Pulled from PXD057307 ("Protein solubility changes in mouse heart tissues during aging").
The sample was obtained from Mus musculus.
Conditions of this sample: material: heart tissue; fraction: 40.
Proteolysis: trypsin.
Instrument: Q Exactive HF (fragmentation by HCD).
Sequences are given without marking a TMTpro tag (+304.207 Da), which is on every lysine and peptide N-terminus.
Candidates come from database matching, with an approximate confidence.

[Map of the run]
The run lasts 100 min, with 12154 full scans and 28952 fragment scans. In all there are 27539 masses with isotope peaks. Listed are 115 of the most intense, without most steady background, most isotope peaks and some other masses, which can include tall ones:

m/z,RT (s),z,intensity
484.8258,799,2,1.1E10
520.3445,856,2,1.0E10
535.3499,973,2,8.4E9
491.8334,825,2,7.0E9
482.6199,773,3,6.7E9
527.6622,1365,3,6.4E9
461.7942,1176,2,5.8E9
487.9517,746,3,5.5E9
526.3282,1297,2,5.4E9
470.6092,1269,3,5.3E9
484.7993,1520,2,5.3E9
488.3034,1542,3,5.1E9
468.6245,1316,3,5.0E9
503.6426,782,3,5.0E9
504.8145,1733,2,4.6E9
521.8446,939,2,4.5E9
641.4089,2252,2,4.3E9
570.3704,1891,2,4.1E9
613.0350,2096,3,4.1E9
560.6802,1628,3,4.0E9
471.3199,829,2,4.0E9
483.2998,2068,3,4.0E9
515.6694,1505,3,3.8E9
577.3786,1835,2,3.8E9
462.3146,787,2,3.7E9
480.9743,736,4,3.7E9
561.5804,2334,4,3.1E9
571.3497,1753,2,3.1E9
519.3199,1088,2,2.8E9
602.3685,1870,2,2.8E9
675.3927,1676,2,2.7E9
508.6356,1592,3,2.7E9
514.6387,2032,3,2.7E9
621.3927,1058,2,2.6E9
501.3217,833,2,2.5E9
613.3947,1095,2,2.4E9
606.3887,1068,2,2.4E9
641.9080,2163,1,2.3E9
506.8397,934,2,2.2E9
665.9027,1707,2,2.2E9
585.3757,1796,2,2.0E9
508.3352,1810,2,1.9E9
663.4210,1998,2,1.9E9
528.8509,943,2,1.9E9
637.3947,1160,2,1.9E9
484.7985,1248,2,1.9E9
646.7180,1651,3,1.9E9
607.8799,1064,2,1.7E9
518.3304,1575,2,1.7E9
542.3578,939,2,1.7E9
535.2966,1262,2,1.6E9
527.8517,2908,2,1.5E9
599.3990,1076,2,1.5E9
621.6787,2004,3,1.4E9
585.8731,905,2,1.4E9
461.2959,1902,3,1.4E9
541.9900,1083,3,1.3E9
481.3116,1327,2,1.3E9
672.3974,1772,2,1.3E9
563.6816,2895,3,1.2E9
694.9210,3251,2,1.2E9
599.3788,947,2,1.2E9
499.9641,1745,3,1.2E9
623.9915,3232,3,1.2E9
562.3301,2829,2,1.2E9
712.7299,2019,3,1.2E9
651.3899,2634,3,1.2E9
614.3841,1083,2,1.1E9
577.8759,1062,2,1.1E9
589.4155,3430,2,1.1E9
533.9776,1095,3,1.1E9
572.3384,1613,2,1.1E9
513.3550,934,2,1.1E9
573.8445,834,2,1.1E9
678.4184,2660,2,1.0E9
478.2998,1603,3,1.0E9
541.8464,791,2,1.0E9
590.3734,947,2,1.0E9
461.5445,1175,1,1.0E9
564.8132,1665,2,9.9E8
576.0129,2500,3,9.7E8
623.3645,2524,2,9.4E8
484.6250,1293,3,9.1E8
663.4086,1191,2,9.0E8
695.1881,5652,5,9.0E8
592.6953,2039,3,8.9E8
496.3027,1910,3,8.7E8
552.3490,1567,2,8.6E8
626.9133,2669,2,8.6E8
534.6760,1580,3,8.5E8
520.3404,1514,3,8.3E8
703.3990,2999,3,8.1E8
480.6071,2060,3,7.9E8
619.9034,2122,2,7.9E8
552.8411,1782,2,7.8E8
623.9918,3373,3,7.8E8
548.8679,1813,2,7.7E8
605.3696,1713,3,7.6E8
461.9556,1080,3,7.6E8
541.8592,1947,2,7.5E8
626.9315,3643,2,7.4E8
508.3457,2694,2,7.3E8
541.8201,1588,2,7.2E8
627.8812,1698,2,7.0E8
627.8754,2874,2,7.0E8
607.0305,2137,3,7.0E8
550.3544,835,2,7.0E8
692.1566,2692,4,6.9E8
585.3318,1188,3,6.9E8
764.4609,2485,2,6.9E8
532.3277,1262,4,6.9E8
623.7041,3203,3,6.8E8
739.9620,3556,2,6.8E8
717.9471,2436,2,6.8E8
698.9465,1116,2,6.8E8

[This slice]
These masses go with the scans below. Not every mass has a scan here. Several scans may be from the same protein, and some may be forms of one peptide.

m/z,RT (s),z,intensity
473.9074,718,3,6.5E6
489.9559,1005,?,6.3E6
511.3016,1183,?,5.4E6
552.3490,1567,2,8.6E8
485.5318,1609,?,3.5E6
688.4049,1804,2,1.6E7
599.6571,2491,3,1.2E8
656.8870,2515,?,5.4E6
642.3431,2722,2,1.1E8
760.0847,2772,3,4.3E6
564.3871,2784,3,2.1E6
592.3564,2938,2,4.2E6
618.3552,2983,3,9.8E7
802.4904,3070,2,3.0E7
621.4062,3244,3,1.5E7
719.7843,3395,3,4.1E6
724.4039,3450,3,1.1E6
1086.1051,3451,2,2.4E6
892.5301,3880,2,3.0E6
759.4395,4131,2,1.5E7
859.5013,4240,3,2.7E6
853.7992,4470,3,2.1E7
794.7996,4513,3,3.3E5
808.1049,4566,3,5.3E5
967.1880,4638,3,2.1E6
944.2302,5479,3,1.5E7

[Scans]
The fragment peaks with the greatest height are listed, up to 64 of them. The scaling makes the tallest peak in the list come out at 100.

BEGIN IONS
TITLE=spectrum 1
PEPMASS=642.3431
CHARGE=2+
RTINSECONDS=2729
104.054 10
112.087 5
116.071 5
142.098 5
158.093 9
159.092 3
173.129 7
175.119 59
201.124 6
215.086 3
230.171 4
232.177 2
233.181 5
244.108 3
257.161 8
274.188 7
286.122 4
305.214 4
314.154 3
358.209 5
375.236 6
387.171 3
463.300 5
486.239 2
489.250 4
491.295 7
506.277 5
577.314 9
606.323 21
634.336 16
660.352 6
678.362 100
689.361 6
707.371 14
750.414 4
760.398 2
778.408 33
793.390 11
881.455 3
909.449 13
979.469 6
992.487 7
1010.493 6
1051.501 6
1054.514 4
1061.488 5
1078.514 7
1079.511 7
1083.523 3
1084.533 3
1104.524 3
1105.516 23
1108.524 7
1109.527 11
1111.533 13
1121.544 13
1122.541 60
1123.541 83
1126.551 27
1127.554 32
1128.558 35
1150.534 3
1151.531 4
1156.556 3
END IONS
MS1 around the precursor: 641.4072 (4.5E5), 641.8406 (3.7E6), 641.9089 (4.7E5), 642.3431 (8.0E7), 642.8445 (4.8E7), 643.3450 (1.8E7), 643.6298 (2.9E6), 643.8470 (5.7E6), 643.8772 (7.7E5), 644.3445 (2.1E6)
Plausible peptides:
* WDTAMTVR	0.99
What each peak is:
y6	678.36
y1	175.12
b4	778.41
b2	606.32
b3	707.37
b5	909.45
y7	793.39
imm(M)	104.05
y1-NH3	158.09
y5	577.31
y2-NH3	257.16
y2	274.19
int TV-CO	173.13
b6-H2O	992.49
b1	491.30
int TV	201.12
y3	375.24
b3-H2O	689.36
b6	1010.49
y6-H2O	660.35
imm(R-NH3)	112.09
y3-NH3	358.21
y4	506.28
a1	463.30
a4	750.41
y4-NH3	489.25
cleaved tag	305.21
imm(W)	159.09
a5	881.46
b4-H2O	760.40

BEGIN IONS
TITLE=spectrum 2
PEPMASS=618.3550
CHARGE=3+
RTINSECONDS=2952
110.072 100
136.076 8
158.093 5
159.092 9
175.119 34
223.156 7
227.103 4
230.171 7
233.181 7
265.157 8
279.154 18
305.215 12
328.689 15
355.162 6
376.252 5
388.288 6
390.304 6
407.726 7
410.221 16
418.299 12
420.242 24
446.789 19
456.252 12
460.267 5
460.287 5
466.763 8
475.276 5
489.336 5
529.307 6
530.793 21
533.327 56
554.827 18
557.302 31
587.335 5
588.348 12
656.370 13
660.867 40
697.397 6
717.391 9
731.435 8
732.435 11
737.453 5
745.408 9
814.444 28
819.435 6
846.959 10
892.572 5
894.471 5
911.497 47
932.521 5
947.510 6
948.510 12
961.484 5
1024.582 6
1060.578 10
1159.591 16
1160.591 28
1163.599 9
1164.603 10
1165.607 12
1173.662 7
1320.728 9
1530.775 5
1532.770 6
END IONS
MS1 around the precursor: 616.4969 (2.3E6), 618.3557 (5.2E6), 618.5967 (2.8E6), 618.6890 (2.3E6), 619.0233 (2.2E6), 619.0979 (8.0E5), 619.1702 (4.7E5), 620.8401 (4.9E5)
Plausible peptides:
* LDPDTDKWVR	0.99
What each peak is:
b2	533.33
y8^2+	660.87
y1	175.12
y4^2+	446.79
y6^2+	554.83
b1	418.30
cleaved tag	305.22
y8	1320.73
b4	745.41
imm(W)	159.09
b7^2+	697.40
a1	390.30
y1-NH3	158.09
b6	961.48
y4	892.57
y3	460.27

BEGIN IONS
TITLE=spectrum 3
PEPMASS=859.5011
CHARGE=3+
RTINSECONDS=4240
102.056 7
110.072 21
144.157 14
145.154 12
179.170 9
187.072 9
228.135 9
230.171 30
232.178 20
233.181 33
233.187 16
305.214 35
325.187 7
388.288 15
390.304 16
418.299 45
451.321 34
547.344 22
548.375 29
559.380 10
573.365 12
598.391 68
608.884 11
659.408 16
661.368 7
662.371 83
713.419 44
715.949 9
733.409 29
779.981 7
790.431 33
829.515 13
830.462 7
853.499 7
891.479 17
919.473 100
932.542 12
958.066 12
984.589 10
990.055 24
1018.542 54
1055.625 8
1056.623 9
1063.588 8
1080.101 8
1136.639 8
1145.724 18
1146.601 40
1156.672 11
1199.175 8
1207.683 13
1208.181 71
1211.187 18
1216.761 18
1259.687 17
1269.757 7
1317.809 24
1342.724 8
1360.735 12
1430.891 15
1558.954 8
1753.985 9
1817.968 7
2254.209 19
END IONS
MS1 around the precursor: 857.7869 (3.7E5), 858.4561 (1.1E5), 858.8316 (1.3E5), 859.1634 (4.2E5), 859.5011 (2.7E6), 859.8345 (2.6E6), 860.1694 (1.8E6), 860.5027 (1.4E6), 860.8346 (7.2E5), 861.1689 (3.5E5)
Plausible peptides:
* LEDAGEVQLTAKDFK	0.99
What each peak is:
b6	919.47
b3	662.37
y2	598.39
b7	1018.54
b1	418.30
y3	713.42
b8	1146.60
cleaved tag	305.21
y1	451.32
b5	790.43
b4	733.41
y6	1317.81
b13^2+	990.06
b2	547.34
y4	1145.72
y5	1216.76
a6	891.48
b9	1259.69
a1	390.30
y6^2+	659.41
y7	1430.89
y9^2+	829.52
b12^2+	932.54
y12^2+	958.07
b10	1360.74
y4^2+	573.37
y5^2+	608.88
int DA	187.07
y7^2+	715.95
int VQ	228.14
y14^2+	1080.10
b10-H2O	1342.72
y8	1558.95
b14^2+	1063.59
prec-H2O^3+	853.50
y8^2+	779.98
imm(E)	102.06

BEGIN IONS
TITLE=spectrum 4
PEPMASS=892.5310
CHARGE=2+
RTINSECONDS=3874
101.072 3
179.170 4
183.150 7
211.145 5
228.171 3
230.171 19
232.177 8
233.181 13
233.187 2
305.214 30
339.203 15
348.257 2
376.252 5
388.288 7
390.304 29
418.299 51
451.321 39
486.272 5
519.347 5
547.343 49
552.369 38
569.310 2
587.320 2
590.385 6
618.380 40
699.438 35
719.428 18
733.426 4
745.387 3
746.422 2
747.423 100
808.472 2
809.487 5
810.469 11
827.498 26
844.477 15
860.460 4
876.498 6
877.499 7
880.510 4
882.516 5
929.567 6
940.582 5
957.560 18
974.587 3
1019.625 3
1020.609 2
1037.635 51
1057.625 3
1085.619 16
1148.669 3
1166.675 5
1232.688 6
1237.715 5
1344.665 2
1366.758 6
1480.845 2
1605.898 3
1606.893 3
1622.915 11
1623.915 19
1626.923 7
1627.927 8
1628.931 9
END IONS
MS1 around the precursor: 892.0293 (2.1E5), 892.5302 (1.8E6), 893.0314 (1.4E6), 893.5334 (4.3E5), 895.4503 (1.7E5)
Plausible peptides:
* IEAEPIQFTK	0.99
What each peak is:
b4	747.42
b1	418.30
y6	1037.64
b2	547.34
b3	618.38
y1	451.32
y2	552.37
y3	699.44
cleaved tag	305.21
a1	390.30
y4	827.50
a4	719.43
b6	957.56
b7	1085.62
int PIQ	339.20
b5	844.48
y4-NH3	810.47
int PI-CO	183.15
a3	590.39
y9	1366.76
a6	929.57
b8	1232.69
y8	1237.72
y7	1166.68
y4-H2O	809.49
a2	519.35
y5	940.58
int PIQF	486.27
int PI	211.15
imm(Q)	101.07
y6-H2O	1019.63
a7	1057.63
y7-H2O	1148.67
int PIQFT	587.32
y6-NH3	1020.61

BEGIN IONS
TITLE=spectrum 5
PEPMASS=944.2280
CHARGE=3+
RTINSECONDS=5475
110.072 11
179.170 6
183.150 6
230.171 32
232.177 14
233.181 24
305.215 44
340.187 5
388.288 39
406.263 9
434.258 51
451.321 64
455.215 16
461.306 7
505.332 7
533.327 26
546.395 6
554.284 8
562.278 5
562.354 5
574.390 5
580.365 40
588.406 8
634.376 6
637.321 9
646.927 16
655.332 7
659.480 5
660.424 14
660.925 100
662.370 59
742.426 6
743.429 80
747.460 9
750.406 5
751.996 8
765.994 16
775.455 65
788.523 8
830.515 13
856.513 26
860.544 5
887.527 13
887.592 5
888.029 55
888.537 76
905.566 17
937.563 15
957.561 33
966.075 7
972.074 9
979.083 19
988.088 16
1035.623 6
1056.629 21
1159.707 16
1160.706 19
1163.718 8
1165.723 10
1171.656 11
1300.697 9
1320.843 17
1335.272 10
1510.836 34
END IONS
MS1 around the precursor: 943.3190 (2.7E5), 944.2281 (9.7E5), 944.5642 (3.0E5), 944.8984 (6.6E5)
Plausible peptides:
* EVELLKPIEDVTIYEK	0.99
What each peak is:
b6^2+	660.93
y3	743.43
b5	888.54
b4	775.46
y1	451.32
b3	662.37
b10^2+	888.03
b1	434.26
cleaved tag	305.22
y2	580.37
y10	1510.84
y5	957.56
y4	856.51
b2	533.33
y6	1056.63
b12-H2O^2+	979.08
b6	1320.84
int PIED	455.22
b12^2+	988.09
b8^2+	765.99
b11^2+	937.56
b9^2+	830.52
y7	1171.66
y8	1300.70
a4	747.46
y11^2+	972.07
a1	406.26
int PIEDV	554.28
int ELLK	788.52
a2	505.33
int PIEDVT	655.33
int LK	546.40
a3	634.38
b13-H2O^2+	1035.62
y2-H2O	562.35
int LLK	659.48
a5	860.54
int PIE	340.19

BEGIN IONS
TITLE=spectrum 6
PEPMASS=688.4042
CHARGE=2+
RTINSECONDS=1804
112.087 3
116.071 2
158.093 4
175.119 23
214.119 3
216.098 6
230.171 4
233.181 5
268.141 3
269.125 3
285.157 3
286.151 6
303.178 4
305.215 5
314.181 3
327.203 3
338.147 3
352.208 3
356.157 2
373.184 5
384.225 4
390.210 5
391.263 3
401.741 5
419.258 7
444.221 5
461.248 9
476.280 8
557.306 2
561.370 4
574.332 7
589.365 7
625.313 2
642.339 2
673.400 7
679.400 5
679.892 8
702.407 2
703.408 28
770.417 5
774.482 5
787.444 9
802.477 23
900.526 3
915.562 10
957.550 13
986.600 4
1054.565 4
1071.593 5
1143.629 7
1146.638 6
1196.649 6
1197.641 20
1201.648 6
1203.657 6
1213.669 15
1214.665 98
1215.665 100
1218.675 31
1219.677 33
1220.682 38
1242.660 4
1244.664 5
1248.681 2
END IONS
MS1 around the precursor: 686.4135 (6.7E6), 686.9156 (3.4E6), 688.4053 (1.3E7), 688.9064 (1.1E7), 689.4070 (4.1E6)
Plausible peptides:
* NGINVIASQR	0.99
What each peak is:
b4	703.41
b5	802.48
y1	175.12
y9	957.55
b6	915.56
y7	787.44
y4	461.25
b2	476.28
prec-NH3^2+	679.89
y5	574.33
b1	419.26
b3	589.37
y6	673.40
y2-NH3	286.15
a5	774.48
y3-NH3	373.18
prec-H2O^2+	679.40
y3	390.21
cleaved tag	305.22
y7-NH3	770.42
y4-NH3	444.22
y1-NH3	158.09
int GINV	384.23
a3	561.37
b7	986.60
y2	303.18
int GIN	285.16
imm(R-NH3)	112.09
int INV	327.20
y8	900.53
a1	391.26
y5-NH3	557.31

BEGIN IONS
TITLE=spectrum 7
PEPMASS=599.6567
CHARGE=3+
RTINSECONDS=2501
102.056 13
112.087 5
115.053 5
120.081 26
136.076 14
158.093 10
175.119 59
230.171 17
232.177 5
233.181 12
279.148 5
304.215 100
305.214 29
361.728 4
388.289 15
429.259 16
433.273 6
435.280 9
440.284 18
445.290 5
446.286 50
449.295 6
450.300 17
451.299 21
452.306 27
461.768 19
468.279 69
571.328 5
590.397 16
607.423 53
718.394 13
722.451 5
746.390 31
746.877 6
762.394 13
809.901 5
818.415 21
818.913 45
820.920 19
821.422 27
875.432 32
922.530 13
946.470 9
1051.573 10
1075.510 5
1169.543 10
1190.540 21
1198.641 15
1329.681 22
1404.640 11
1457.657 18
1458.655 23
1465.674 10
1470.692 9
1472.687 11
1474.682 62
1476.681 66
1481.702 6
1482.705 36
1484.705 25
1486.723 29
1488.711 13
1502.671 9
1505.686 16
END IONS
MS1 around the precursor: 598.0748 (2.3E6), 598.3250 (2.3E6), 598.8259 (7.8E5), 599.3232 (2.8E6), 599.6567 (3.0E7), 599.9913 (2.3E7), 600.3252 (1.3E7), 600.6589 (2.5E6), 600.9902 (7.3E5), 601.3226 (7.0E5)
Plausible peptides:
* YMFEAEDKR	0.99
What each peak is:
y2^2+	304.22
b1	468.28
y1	175.12
y2	607.42
b4	875.43
b3	746.39
cleaved tag	305.21
imm(F)	120.08
y8	1329.68
b7	1190.54
y5^2+	461.77
a1	440.28
y2-NH3	590.40
y7	1198.64
imm(Y)	136.08
y5	922.53
a3	718.39
imm(E)	102.06
y6	1051.57
y1-NH3	158.09
b5	946.47
y3	722.45
a2	571.33
b6	1075.51
imm(R-NH3)	112.09
y3^2+	361.73

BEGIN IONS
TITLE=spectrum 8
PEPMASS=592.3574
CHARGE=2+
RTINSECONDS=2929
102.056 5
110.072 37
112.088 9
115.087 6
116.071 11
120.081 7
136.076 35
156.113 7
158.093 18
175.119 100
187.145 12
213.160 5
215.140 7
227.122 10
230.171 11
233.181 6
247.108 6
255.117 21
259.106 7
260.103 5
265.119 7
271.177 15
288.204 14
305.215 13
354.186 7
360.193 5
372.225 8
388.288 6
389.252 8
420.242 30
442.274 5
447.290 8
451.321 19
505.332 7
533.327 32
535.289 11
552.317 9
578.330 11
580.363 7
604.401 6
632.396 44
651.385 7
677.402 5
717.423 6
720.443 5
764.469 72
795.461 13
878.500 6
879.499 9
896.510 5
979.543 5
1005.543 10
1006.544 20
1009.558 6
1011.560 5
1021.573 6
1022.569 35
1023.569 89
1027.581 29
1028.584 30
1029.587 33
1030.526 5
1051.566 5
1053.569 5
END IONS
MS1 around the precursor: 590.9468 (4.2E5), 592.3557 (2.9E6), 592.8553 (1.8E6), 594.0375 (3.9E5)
Plausible peptides:
* DLVYTLR	0.99
What each peak is:
y1	175.12
y6	764.47
b3	632.40
imm(Y)	136.08
b2	533.33
b1	420.24
y1-NH3	158.09
y2-NH3	271.18
y2	288.20
cleaved tag	305.22
b4	795.46
int TL-CO	187.15
y4-NH3	535.29
imm(R-NH3)	112.09
y4	552.32
y3-NH3	372.23
y3	389.25
int TL	215.14
int YT	265.12
a2	505.33
y5	651.39
a3	604.40
int YT-H2O	247.11
b5-H2O	878.50
int LV	213.16
b5	896.51

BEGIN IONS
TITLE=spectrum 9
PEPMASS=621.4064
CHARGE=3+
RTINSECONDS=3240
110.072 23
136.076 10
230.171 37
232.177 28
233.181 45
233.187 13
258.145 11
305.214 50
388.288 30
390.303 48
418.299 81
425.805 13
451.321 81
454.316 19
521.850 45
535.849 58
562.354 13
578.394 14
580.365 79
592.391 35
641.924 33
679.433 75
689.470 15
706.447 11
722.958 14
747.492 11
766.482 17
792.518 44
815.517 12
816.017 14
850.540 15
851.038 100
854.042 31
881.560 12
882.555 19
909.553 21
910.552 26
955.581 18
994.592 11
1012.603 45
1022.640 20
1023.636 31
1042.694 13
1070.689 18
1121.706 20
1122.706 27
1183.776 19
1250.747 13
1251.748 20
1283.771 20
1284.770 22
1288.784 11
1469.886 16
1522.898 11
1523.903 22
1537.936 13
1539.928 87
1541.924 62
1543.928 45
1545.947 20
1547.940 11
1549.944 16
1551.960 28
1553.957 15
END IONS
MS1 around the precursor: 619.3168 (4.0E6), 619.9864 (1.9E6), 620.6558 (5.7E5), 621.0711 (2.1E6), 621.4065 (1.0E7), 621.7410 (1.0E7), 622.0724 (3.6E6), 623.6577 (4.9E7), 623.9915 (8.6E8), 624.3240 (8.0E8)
Plausible peptides:
* IKGYIVEK	0.99
What each peak is:
y1	451.32
b1	418.30
y2	580.37
y3	679.43
b4^2+	535.85
cleaved tag	305.21
a1	390.30
y6	1012.60
y4	792.52
b5^2+	592.39
b6^2+	641.92
b5	1183.78
b3^2+	454.32
b4	1070.69
y5	955.58
int KGYI	766.48
y7^2+	722.96
b2^2+	425.81
y2-H2O	562.35
a4	1042.69
b7^2+	706.45
y6-H2O	994.59
imm(Y)	136.08

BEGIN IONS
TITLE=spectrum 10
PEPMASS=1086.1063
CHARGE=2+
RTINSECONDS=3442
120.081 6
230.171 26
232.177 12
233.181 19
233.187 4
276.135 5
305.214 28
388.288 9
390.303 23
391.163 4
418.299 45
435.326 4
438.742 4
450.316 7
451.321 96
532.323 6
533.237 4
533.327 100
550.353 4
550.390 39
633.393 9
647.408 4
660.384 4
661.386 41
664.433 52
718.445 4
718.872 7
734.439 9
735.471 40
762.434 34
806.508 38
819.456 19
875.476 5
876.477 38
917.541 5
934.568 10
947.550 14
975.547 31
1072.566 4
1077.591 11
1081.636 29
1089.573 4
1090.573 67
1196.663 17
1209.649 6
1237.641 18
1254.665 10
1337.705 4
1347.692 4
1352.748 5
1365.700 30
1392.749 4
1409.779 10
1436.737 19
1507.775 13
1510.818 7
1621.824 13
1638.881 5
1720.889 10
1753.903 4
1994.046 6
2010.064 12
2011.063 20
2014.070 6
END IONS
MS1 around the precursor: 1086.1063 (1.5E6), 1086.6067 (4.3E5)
Plausible peptides:
* LDQTGGVDFQAANVK	0.99
What each peak is:
b2	533.33
y1	451.32
b8	1090.57
y3	664.43
b1	418.30
b3	661.39
y4	735.47
y2	550.39
y5	806.51
b6	876.48
b4	762.43
b7	975.55
b10	1365.70
y7	1081.64
cleaved tag	305.21
a1	390.30
b11	1436.74
b5	819.46
b9	1237.64
y8	1196.66
a7	947.55
b12	1507.78
b13	1621.82
prec-NH3^2+	1077.59
y6	934.57
y11	1409.78
b14	1720.89
a4	734.44
a3	633.39
y12	1510.82
imm(F)	120.08
a9	1209.65
int FQ	276.14
y10	1352.75
y6-NH3	917.54
y13	1638.88
y11-NH3	1392.75
b8-H2O	1072.57
int DFQ	391.16
a10	1337.71
b10-H2O	1347.69
y3-NH3	647.41
y4-NH3	718.45
y14	1753.90

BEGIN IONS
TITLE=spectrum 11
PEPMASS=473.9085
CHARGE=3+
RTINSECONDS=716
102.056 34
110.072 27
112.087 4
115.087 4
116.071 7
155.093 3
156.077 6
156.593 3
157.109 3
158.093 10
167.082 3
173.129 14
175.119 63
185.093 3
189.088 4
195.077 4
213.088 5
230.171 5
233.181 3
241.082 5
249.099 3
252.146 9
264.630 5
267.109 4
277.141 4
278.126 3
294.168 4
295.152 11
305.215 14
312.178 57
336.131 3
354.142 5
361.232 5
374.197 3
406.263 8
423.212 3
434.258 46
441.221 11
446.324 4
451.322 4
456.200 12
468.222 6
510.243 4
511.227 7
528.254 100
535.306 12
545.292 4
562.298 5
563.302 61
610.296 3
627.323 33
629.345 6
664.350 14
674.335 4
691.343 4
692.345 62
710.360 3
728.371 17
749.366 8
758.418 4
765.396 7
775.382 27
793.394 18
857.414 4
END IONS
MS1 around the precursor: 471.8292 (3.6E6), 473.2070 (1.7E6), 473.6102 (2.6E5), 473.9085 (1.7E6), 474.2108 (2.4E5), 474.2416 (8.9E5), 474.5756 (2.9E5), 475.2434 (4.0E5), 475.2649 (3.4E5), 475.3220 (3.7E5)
Plausible peptides:
* EEETVSEHR	0.99
What each peak is:
y4	528.25
y1	175.12
b3	692.35
b2	563.30
y2	312.18
b1	434.26
imm(E)	102.06
y5	627.32
imm(H)	110.07
b4-H2O	775.38
b4	793.39
y6	728.37
cleaved tag	305.22
a3	664.35
a2	535.31
y3	441.22
y2-NH3	295.15
y1-NH3	158.09
a1	406.26
a4	765.40
y4-NH3	511.23
int SEH	354.14
y4^2+	264.63
y4-H2O	510.24
b3-H2O	674.34
int EH	267.11
b2-H2O	545.29
y7	857.41
imm(R-NH3)	112.09
y2-H2O	294.17
y3-H2O	423.21
int SEH-H2O	336.13
y1-H2O	157.11
int EH-H2O	249.10
y5-NH3	610.30
y6-H2O	710.36
y2^2+	156.59

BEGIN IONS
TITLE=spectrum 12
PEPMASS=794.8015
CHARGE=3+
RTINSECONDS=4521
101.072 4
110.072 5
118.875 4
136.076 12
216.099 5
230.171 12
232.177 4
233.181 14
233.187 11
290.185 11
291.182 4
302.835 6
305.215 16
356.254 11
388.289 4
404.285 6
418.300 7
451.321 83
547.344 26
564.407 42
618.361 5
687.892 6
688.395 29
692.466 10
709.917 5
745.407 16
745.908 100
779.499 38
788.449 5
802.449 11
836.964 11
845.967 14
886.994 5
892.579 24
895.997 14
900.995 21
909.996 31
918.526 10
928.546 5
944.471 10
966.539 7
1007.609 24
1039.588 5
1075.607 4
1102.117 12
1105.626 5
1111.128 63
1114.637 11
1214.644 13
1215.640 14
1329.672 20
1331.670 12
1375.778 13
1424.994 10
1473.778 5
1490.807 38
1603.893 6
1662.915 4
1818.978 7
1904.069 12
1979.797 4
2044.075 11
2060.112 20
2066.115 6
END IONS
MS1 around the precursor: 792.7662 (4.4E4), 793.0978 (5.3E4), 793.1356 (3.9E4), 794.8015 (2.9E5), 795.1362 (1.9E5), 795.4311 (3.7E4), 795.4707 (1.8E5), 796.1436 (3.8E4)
Plausible peptides:
* LEIRETTLDDISQIK	0.99
What each peak is:
b10^2+	745.91
y1	451.32
y2	564.41
b10	1490.81
y4	779.50
b13^2+	910.00
b9^2+	688.40
b2	547.34
y5	892.58
y6	1007.61
b13-H2O^2+	901.00
cleaved tag	305.22
b12^2+	845.97
b9	1375.78
b12-H2O^2+	836.96
b11^2+	802.45
y13^2+	918.53
y3	692.47
b14^2+	966.54
b1	418.30
b13	1818.98
b11	1603.89
b5-NH3	928.55
int SQ	216.10
b10-NH3	1473.78
y8^2+	618.36
imm(Q)	101.07

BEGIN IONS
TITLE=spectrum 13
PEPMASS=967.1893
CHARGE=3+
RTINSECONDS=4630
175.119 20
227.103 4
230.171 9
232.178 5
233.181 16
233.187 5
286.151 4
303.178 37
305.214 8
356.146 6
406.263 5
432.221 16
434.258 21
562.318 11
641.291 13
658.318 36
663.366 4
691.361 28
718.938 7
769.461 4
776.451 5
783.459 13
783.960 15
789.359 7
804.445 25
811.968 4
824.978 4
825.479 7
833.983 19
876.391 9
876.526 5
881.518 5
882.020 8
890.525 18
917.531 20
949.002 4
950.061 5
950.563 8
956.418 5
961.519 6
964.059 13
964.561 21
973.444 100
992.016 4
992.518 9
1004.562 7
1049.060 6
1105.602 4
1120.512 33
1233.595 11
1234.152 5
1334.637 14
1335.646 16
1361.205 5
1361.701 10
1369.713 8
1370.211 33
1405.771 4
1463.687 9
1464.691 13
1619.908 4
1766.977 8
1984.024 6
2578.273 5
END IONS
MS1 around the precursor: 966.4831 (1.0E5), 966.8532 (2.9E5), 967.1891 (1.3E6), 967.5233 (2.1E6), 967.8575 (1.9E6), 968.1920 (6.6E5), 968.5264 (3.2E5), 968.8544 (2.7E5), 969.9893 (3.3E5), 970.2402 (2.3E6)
Plausible peptides:
* EQELLSKETLFPSMPEEQR	0.99
What each peak is:
y8	973.44
y2	303.18
y5	658.32
y9	1120.51
b3	691.36
b4	804.45
b11^2+ iso1	964.56
b1	434.26
b5	917.53
y1	175.12
b9^2+	833.98
b10^2+	890.53
y11 iso1	1335.65
y3	432.22
b8^2+ iso1	783.96
y11	1334.64
y12 iso1	1464.69
y5-NH3	641.29
b8^2+	783.46
b11^2+	964.06
b2	562.32
y10	1233.60
y7	876.39
y12	1463.69
cleaved tag	305.21
b10-H2O^2+ iso1	882.02
y6	789.36
b7^2+	718.94
b6	1004.56
b9-H2O^2+ iso1	825.48
prec-NH3^3+	961.52
int PEE	356.15
a1	406.26
b10-H2O^2+	881.52
a4	776.45
y8-NH3	956.42
int PE	227.10
a3	663.37
b9-H2O^2+	824.98
y14^2+	992.02
y2-NH3	286.15

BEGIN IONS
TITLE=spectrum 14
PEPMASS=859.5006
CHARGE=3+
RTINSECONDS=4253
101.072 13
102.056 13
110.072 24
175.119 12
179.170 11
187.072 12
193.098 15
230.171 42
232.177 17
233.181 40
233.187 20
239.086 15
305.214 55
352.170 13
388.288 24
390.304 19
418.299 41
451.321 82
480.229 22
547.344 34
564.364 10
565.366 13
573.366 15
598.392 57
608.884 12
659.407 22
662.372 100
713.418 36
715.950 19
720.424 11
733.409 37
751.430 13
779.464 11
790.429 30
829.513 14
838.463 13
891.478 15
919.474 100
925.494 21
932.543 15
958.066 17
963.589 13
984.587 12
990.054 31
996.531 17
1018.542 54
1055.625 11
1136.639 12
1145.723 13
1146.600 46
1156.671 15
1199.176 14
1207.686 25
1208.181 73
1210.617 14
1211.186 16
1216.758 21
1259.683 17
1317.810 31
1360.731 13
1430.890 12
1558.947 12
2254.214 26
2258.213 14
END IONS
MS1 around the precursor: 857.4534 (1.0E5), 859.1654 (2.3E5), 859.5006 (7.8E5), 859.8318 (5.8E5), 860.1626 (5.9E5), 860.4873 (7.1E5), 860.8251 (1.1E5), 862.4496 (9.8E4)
The same precursor as scan 3 and at about the same time. The peaks in common include scan 3's y5^2+, y6, y6^2+, y7, y7^2+, y8, y9^2+ and y12^2+.
Plausible peptides:
* LEDAGEVQLTAKDFK	0.99
What each peak is:
b3	662.37
b6	919.47
y1	451.32
y2	598.39
cleaved tag	305.21
b7	1018.54
b8	1146.60
b1	418.30
b4	733.41
y3	713.42
b2	547.34
y6	1317.81
b13^2+	990.05
b5	790.43
y6^2+	659.41
y5	1216.76
y7^2+	715.95
a1	390.30
b9	1259.68
y12^2+	958.07
y4^2+	573.37
b12^2+	932.54
a6	891.48
y9^2+	829.51
imm(E)	102.06
imm(Q)	101.07
y4	1145.72
b10	1360.73
int DA	187.07
y5^2+	608.88
y7	1430.89
y8	1558.95
int TAKD	720.42
y4-H2O^2+	564.36

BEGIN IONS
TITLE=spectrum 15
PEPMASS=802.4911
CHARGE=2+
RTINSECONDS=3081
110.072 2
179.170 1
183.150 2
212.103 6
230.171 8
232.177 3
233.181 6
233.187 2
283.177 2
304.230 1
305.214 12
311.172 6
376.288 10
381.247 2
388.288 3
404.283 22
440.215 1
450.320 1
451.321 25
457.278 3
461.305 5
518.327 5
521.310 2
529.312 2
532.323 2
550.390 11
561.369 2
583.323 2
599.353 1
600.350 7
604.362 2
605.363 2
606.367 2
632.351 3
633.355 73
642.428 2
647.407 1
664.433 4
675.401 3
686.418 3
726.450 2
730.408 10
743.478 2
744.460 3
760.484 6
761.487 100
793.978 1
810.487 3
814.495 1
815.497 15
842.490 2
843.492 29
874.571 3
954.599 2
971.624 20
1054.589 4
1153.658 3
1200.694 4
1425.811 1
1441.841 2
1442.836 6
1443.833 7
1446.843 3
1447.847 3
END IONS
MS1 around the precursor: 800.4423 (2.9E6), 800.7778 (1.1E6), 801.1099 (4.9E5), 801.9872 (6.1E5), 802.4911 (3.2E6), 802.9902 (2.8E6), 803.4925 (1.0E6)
Plausible peptides:
* VGGDPIPNVK	0.99
What each peak is:
y4	761.49
b4	633.36
b6	843.49
y1	451.32
b1	404.28
y6	971.62
a6	815.50
cleaved tag	305.21
y2	550.39
b5	730.41
a1	376.29
int PN	212.10
int PNV	311.17
b2	461.31
b3	518.33
y9	1200.69
y3	664.43
b8	1054.59
y4-NH3	744.46
y5	874.57
b9	1153.66
a4	605.36
int PIPNV	521.31
y4-H2O	743.48
y6-NH3	954.60
prec-NH3^2+	793.98
y3-NH3	647.41

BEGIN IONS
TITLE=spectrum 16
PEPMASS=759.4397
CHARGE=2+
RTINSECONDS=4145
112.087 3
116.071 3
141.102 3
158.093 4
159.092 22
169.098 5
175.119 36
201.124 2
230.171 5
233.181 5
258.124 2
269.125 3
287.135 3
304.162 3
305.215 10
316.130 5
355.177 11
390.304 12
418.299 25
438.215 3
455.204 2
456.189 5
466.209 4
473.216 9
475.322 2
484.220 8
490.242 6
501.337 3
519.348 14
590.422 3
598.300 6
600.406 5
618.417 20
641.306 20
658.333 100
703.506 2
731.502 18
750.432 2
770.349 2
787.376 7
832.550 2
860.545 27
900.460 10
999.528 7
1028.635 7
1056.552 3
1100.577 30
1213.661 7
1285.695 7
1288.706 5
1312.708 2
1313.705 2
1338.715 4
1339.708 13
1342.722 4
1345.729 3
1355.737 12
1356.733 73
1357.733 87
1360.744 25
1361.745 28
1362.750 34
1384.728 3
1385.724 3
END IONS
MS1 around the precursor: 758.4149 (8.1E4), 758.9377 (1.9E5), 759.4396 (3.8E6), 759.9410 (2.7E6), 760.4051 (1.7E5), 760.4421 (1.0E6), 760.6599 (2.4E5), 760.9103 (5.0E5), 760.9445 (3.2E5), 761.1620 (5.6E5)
Plausible peptides:
* LTVIEPAWER	0.99
What each peak is:
y5	658.33
y1	175.12
y9	1100.58
b5	860.55
b1	418.30
imm(W)	159.09
y5-NH3	641.31
b3	618.42
b4	731.50
b2	519.35
a1	390.30
int PAW	355.18
cleaved tag	305.22
y7	900.46
y3-NH3	473.22
int EPAW	484.22
y6	787.38
y8	999.53
b7	1028.64
y3	490.24
int WE	316.13
b3-H2O	600.41
int PA	169.10
y1-NH3	158.09
b2-H2O	501.34
a3	590.42
y2-NH3	287.14
y2	304.16
imm(R-NH3)	112.09
int PA-CO	141.10
y6-NH3	770.35
int TV	201.12
a5	832.55
a4	703.51
int AW	258.12
prec-H2O^2+	750.43

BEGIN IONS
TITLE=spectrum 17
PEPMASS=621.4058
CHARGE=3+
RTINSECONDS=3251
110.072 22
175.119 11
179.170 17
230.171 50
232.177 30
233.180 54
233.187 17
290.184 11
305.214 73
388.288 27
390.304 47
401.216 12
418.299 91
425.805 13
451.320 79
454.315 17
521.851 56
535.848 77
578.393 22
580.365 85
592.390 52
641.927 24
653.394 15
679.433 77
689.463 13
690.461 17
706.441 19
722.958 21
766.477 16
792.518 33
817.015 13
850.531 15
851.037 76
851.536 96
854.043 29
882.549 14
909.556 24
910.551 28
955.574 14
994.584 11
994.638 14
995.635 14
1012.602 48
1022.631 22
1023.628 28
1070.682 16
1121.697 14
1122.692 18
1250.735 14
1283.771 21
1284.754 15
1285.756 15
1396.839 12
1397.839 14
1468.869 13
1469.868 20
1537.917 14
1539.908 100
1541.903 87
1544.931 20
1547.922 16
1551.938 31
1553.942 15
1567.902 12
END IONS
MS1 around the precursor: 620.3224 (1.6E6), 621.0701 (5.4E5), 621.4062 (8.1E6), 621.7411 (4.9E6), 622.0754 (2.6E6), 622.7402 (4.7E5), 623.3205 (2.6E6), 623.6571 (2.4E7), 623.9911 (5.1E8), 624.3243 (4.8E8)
Same precursor as scan 9 and at about the same time. Recurring here: scan 9's b7^2+, y1, y2, y3, y4, y5, y6 and y7^2+.
Plausible peptides:
* IKGYIVEK	0.99
What each peak is:
b1	418.30
y2	580.37
y1	451.32
b4^2+	535.85
y3	679.43
cleaved tag	305.21
b5^2+	592.39
y6	1012.60
a1	390.30
y4	792.52
b6^2+	641.93
y7^2+	722.96
b7^2+	706.44
b3^2+	454.32
int KGYI	766.48
b4	1070.68
int KGY	653.39
y5	955.57
b2^2+	425.81
y6-H2O	994.58

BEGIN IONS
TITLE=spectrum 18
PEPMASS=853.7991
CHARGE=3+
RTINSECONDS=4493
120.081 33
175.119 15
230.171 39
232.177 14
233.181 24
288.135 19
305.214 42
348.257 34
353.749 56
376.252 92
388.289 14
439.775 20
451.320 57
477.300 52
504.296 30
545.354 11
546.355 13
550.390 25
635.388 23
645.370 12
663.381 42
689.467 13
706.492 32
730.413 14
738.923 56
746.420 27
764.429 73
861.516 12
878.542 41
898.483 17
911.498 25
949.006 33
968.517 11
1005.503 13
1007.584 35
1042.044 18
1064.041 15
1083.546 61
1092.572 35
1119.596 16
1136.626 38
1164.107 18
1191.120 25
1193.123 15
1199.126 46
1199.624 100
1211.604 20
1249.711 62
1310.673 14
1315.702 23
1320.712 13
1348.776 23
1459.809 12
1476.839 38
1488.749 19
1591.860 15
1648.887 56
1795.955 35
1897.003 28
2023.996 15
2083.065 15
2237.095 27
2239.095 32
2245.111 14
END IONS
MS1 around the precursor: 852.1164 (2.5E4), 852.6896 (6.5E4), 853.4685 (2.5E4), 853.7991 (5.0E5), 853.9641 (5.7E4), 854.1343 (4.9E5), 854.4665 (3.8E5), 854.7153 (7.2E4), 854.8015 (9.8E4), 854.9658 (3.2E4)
Plausible peptides:
* ATWTFGDQVLEEGDRVK	0.99
What each peak is:
b1	376.25
b4	764.43
y8	1249.71
b7	1083.55
y1	451.32
y12	1648.89
y3^2+	353.75
y10^2+	738.92
b2	477.30
cleaved tag	305.21
b3	663.38
y5	878.54
y7	1136.63
y10	1476.84
y13	1795.96
y6	1007.58
y16^2+	1092.57
a1	348.26
imm(F)	120.08
y14^2+	949.01
y3	706.49
y6^2+	504.30
y14	1897.00
b4-H2O	746.42
y2	550.39
b5	911.50
y9	1348.78
a3	635.39
y5^2+	439.78
b8	1211.60
int TW	288.14
y15^2+	1042.04
y13^2+	898.48
y7-NH3	1119.60
y11	1591.86
b9	1310.67
y10-NH3^2+	730.41
b15^2+	1005.50
y3-NH3	689.47
y5-NH3	861.52
b3-H2O	645.37
y10-NH3	1459.81
b6	968.52

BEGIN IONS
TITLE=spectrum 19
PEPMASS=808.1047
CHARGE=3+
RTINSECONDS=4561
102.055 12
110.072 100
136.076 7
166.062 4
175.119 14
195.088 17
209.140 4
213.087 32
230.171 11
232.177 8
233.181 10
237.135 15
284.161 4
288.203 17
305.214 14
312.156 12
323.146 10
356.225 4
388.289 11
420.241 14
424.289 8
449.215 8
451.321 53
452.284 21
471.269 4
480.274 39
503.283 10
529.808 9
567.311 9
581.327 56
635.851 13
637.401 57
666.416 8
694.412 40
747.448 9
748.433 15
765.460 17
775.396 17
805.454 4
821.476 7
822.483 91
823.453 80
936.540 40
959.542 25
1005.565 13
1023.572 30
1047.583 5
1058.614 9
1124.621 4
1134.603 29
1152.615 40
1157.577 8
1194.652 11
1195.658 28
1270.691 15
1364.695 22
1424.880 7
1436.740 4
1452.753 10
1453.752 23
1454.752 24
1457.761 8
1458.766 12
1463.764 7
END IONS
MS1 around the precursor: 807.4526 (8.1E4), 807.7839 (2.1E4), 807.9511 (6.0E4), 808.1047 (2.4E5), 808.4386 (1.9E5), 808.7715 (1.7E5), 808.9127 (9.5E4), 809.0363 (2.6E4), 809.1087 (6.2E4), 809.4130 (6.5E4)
Plausible peptides:
* FEIELSEPDVHGQWK	0.99
What each peak is:
imm(H)	110.07
y4	822.48
b4	823.45
y2	637.40
b2	581.33
y1	451.32
b3	694.41
b7	1152.62
b5	936.54
y5^2+	480.27
int PD	213.09
b6	1023.57
b7-H2O	1134.60
y5	959.54
b9	1364.70
b1	452.28
y3	765.46
int HG	195.09
int VH	237.14
y8	1270.69
y3-NH3	748.43
cleaved tag	305.21
b6-H2O	1005.57
y8^2+	635.85
int PDV	312.16
imm(E)	102.06
int HGQ	323.15
y6^2+	529.81
y6	1058.61
y3-H2O	747.45
int PDVH	449.22
a1	424.29
a3	666.42
b10	1463.76
int VH-CO	209.14
a7	1124.62

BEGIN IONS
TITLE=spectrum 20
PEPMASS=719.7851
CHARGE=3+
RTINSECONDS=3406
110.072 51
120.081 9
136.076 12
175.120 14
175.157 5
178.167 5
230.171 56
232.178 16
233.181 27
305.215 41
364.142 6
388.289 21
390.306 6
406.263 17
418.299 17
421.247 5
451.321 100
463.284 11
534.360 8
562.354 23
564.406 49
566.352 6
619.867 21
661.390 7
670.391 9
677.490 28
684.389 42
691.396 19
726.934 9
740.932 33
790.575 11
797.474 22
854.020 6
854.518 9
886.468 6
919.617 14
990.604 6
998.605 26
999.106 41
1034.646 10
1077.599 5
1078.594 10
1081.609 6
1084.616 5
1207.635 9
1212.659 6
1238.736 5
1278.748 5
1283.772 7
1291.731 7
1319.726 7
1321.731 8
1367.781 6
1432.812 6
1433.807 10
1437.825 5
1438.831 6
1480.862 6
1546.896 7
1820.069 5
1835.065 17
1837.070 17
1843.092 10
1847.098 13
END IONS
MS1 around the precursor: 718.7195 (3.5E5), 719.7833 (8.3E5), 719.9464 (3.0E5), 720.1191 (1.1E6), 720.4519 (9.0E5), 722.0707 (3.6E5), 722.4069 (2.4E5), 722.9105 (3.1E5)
Plausible peptides:
* TGVEKDEIILK	0.99
What each peak is:
y1	451.32
y2	564.41
b7^2+	684.39
cleaved tag	305.22
b8^2+	740.93
y3	677.49
b3	562.35
b9^2+	797.47
b6^2+	619.87
b4	691.40
b1	406.26
y5	919.62
y4	790.58
b2	463.28
y6	1034.65
b10^2+ iso1	854.52
a3	534.36
b10^2+	854.02
b7	1367.78
b8	1480.86
b6	1238.74

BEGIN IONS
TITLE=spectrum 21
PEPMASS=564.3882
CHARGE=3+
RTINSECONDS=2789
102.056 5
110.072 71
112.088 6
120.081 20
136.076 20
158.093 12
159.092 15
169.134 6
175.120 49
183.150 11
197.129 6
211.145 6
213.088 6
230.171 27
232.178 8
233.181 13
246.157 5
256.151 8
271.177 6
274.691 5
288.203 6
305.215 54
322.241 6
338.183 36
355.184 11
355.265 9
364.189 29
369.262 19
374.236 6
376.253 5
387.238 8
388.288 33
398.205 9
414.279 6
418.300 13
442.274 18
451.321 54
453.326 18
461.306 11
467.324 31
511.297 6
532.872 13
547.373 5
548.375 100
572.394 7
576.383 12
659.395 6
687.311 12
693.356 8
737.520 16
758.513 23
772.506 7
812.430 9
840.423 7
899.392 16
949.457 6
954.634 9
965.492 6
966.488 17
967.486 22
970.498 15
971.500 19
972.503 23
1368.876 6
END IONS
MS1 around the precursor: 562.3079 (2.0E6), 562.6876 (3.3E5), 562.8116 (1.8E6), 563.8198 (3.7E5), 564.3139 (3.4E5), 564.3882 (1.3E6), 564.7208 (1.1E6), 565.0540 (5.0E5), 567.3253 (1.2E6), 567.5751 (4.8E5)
Plausible peptides:
* KPVPIPK	0.80
What each peak is:
y2	548.38
y1	451.32
cleaved tag	305.22
b3^2+	467.32
y4	758.51
b1^2+	369.26
b1	737.52
y6	954.63
b5^2+	572.39
y2^2+	274.69

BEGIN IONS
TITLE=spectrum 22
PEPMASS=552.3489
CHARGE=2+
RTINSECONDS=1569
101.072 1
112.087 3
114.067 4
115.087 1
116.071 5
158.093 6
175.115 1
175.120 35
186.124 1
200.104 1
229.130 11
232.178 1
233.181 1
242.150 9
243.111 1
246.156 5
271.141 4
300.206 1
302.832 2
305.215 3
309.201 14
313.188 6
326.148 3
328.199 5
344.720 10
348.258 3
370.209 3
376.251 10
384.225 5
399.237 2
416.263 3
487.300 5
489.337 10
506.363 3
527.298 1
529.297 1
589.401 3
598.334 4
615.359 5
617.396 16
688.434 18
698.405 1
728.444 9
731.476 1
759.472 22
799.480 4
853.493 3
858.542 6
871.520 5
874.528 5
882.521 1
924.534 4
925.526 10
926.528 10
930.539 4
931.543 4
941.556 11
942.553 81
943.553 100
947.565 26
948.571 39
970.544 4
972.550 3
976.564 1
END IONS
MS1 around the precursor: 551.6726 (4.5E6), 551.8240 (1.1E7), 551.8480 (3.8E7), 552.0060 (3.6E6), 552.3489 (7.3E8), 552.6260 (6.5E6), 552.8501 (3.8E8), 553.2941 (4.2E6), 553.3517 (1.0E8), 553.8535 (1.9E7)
Plausible peptides:
* ALQAAVAR	0.99
What each peak is:
y1	175.12
b5	759.47
b4	688.43
b3	617.40
y2-NH3	229.13
b1	376.25
b2	489.34
int AAV	242.15
y7	728.44
y1-NH3	158.09
int LQA	313.19
b6	858.54
y6	615.36
y5	487.30
y2	246.16
int LQAA	384.23
y3-NH3	328.20
int QAA	271.14
y6-NH3	598.33
a1	348.26
y4	416.26
cleaved tag	305.22
int QAAV	370.21
imm(R-NH3)	112.09
a3	589.40
y4-NH3	399.24
a5	731.48
imm(Q)	101.07

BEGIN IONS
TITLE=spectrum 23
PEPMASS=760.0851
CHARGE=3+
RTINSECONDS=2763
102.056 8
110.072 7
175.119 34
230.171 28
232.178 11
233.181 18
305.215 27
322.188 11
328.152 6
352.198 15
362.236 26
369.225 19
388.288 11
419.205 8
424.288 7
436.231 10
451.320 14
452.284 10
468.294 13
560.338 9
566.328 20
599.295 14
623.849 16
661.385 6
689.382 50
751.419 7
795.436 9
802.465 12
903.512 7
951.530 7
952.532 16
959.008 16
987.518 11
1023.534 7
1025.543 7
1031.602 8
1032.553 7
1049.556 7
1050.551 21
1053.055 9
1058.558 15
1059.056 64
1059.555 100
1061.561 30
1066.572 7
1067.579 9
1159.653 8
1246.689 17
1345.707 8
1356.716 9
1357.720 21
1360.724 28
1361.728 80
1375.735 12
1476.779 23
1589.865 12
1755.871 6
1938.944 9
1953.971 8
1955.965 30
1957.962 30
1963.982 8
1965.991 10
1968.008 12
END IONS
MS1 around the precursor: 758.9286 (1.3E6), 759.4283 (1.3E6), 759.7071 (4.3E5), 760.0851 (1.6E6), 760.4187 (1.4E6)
Plausible peptides:
* GPTELTESQKYNFR	0.99
What each peak is:
b4	689.38
y1	175.12
cleaved tag	305.22
b1	362.24
y9	1476.78
y8-H2O	1357.72
y7	1246.69
y7^2+	623.85
y13^2+	959.01
y4	599.30
b5	802.47
y10	1589.87
y8	1375.74
y2	322.19
y3	436.23
b3	560.34
y10^2+	795.44
imm(E)	102.06
y5	1031.60
y6	1159.65
y3-NH3	419.21
b6	903.51
b7	1032.55
a4	661.39
int PTE	328.15
Probable co-eluting peptide: FNPVTGEVPPR/2 at m/z 758.93, with y3 369.23, y4 468.29, b2 566.33, y9 951.53, b7 1049.56

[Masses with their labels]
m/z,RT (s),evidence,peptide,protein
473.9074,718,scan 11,EEETVSEHR,Ttn
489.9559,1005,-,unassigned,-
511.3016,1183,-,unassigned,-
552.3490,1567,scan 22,ALQAAVAR,Ttn
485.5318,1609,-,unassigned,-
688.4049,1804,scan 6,NGINVIASQR,Ttn
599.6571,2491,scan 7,YMFEAEDKR,Ttn
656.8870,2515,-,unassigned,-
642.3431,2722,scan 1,WDTAMTVR,Ttn
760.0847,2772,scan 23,GPTELTESQKYNFR,Ttn
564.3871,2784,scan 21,KPVPIPK (uncertain),"Ttn, if the peptide is right"
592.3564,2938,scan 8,DLVYTLR,Ttn
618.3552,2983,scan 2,LDPDTDKWVR,Ttn
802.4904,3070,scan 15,VGGDPIPNVK,Ttn
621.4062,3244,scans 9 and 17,IKGYIVEK,Ttn
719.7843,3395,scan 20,TGVEKDEIILK,Ttn
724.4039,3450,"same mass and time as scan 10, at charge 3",LDQTGGVDFQAANVK,Ttn
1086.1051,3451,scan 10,LDQTGGVDFQAANVK,Ttn
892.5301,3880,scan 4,IEAEPIQFTK,Ttn
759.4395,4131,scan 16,LTVIEPAWER,Ttn
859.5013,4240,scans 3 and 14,LEDAGEVQLTAKDFK,Ttn
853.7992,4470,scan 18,ATWTFGDQVLEEGDRVK,Ttn
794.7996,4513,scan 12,LEIRETTLDDISQIK,Ttn
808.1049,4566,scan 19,FEIELSEPDVHGQWK,Ttn
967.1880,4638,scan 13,EQELLSKETLFPSMPEEQR,Ttn
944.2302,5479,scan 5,EVELLKPIEDVTIYEK,Ttn

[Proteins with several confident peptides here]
- Scans 1, 2, 3, 4, 5, 6, 7, 8, 9, 10, 11, 12, 13, 14, 15, 16, 17, 18, 19, 20, 22 and 23: 20 peptides of Titin (Ttn, A2ASS6). These scans cover residues 4038-4056, 4066-4073, 8792-8801, 9365-9374, 9628-9637, 9717-9726, 9757-9770, 10606-10614, 13185-13200, 13419-13433, 13462-13472, 13559-13573, 13698-13706, 13959-13973, 14048-14062, 14480-14486, 15026-15033, 15215-15231, 15408-15415 and 15711-15720 of its 35213 residues. Scan 21 may belong here too.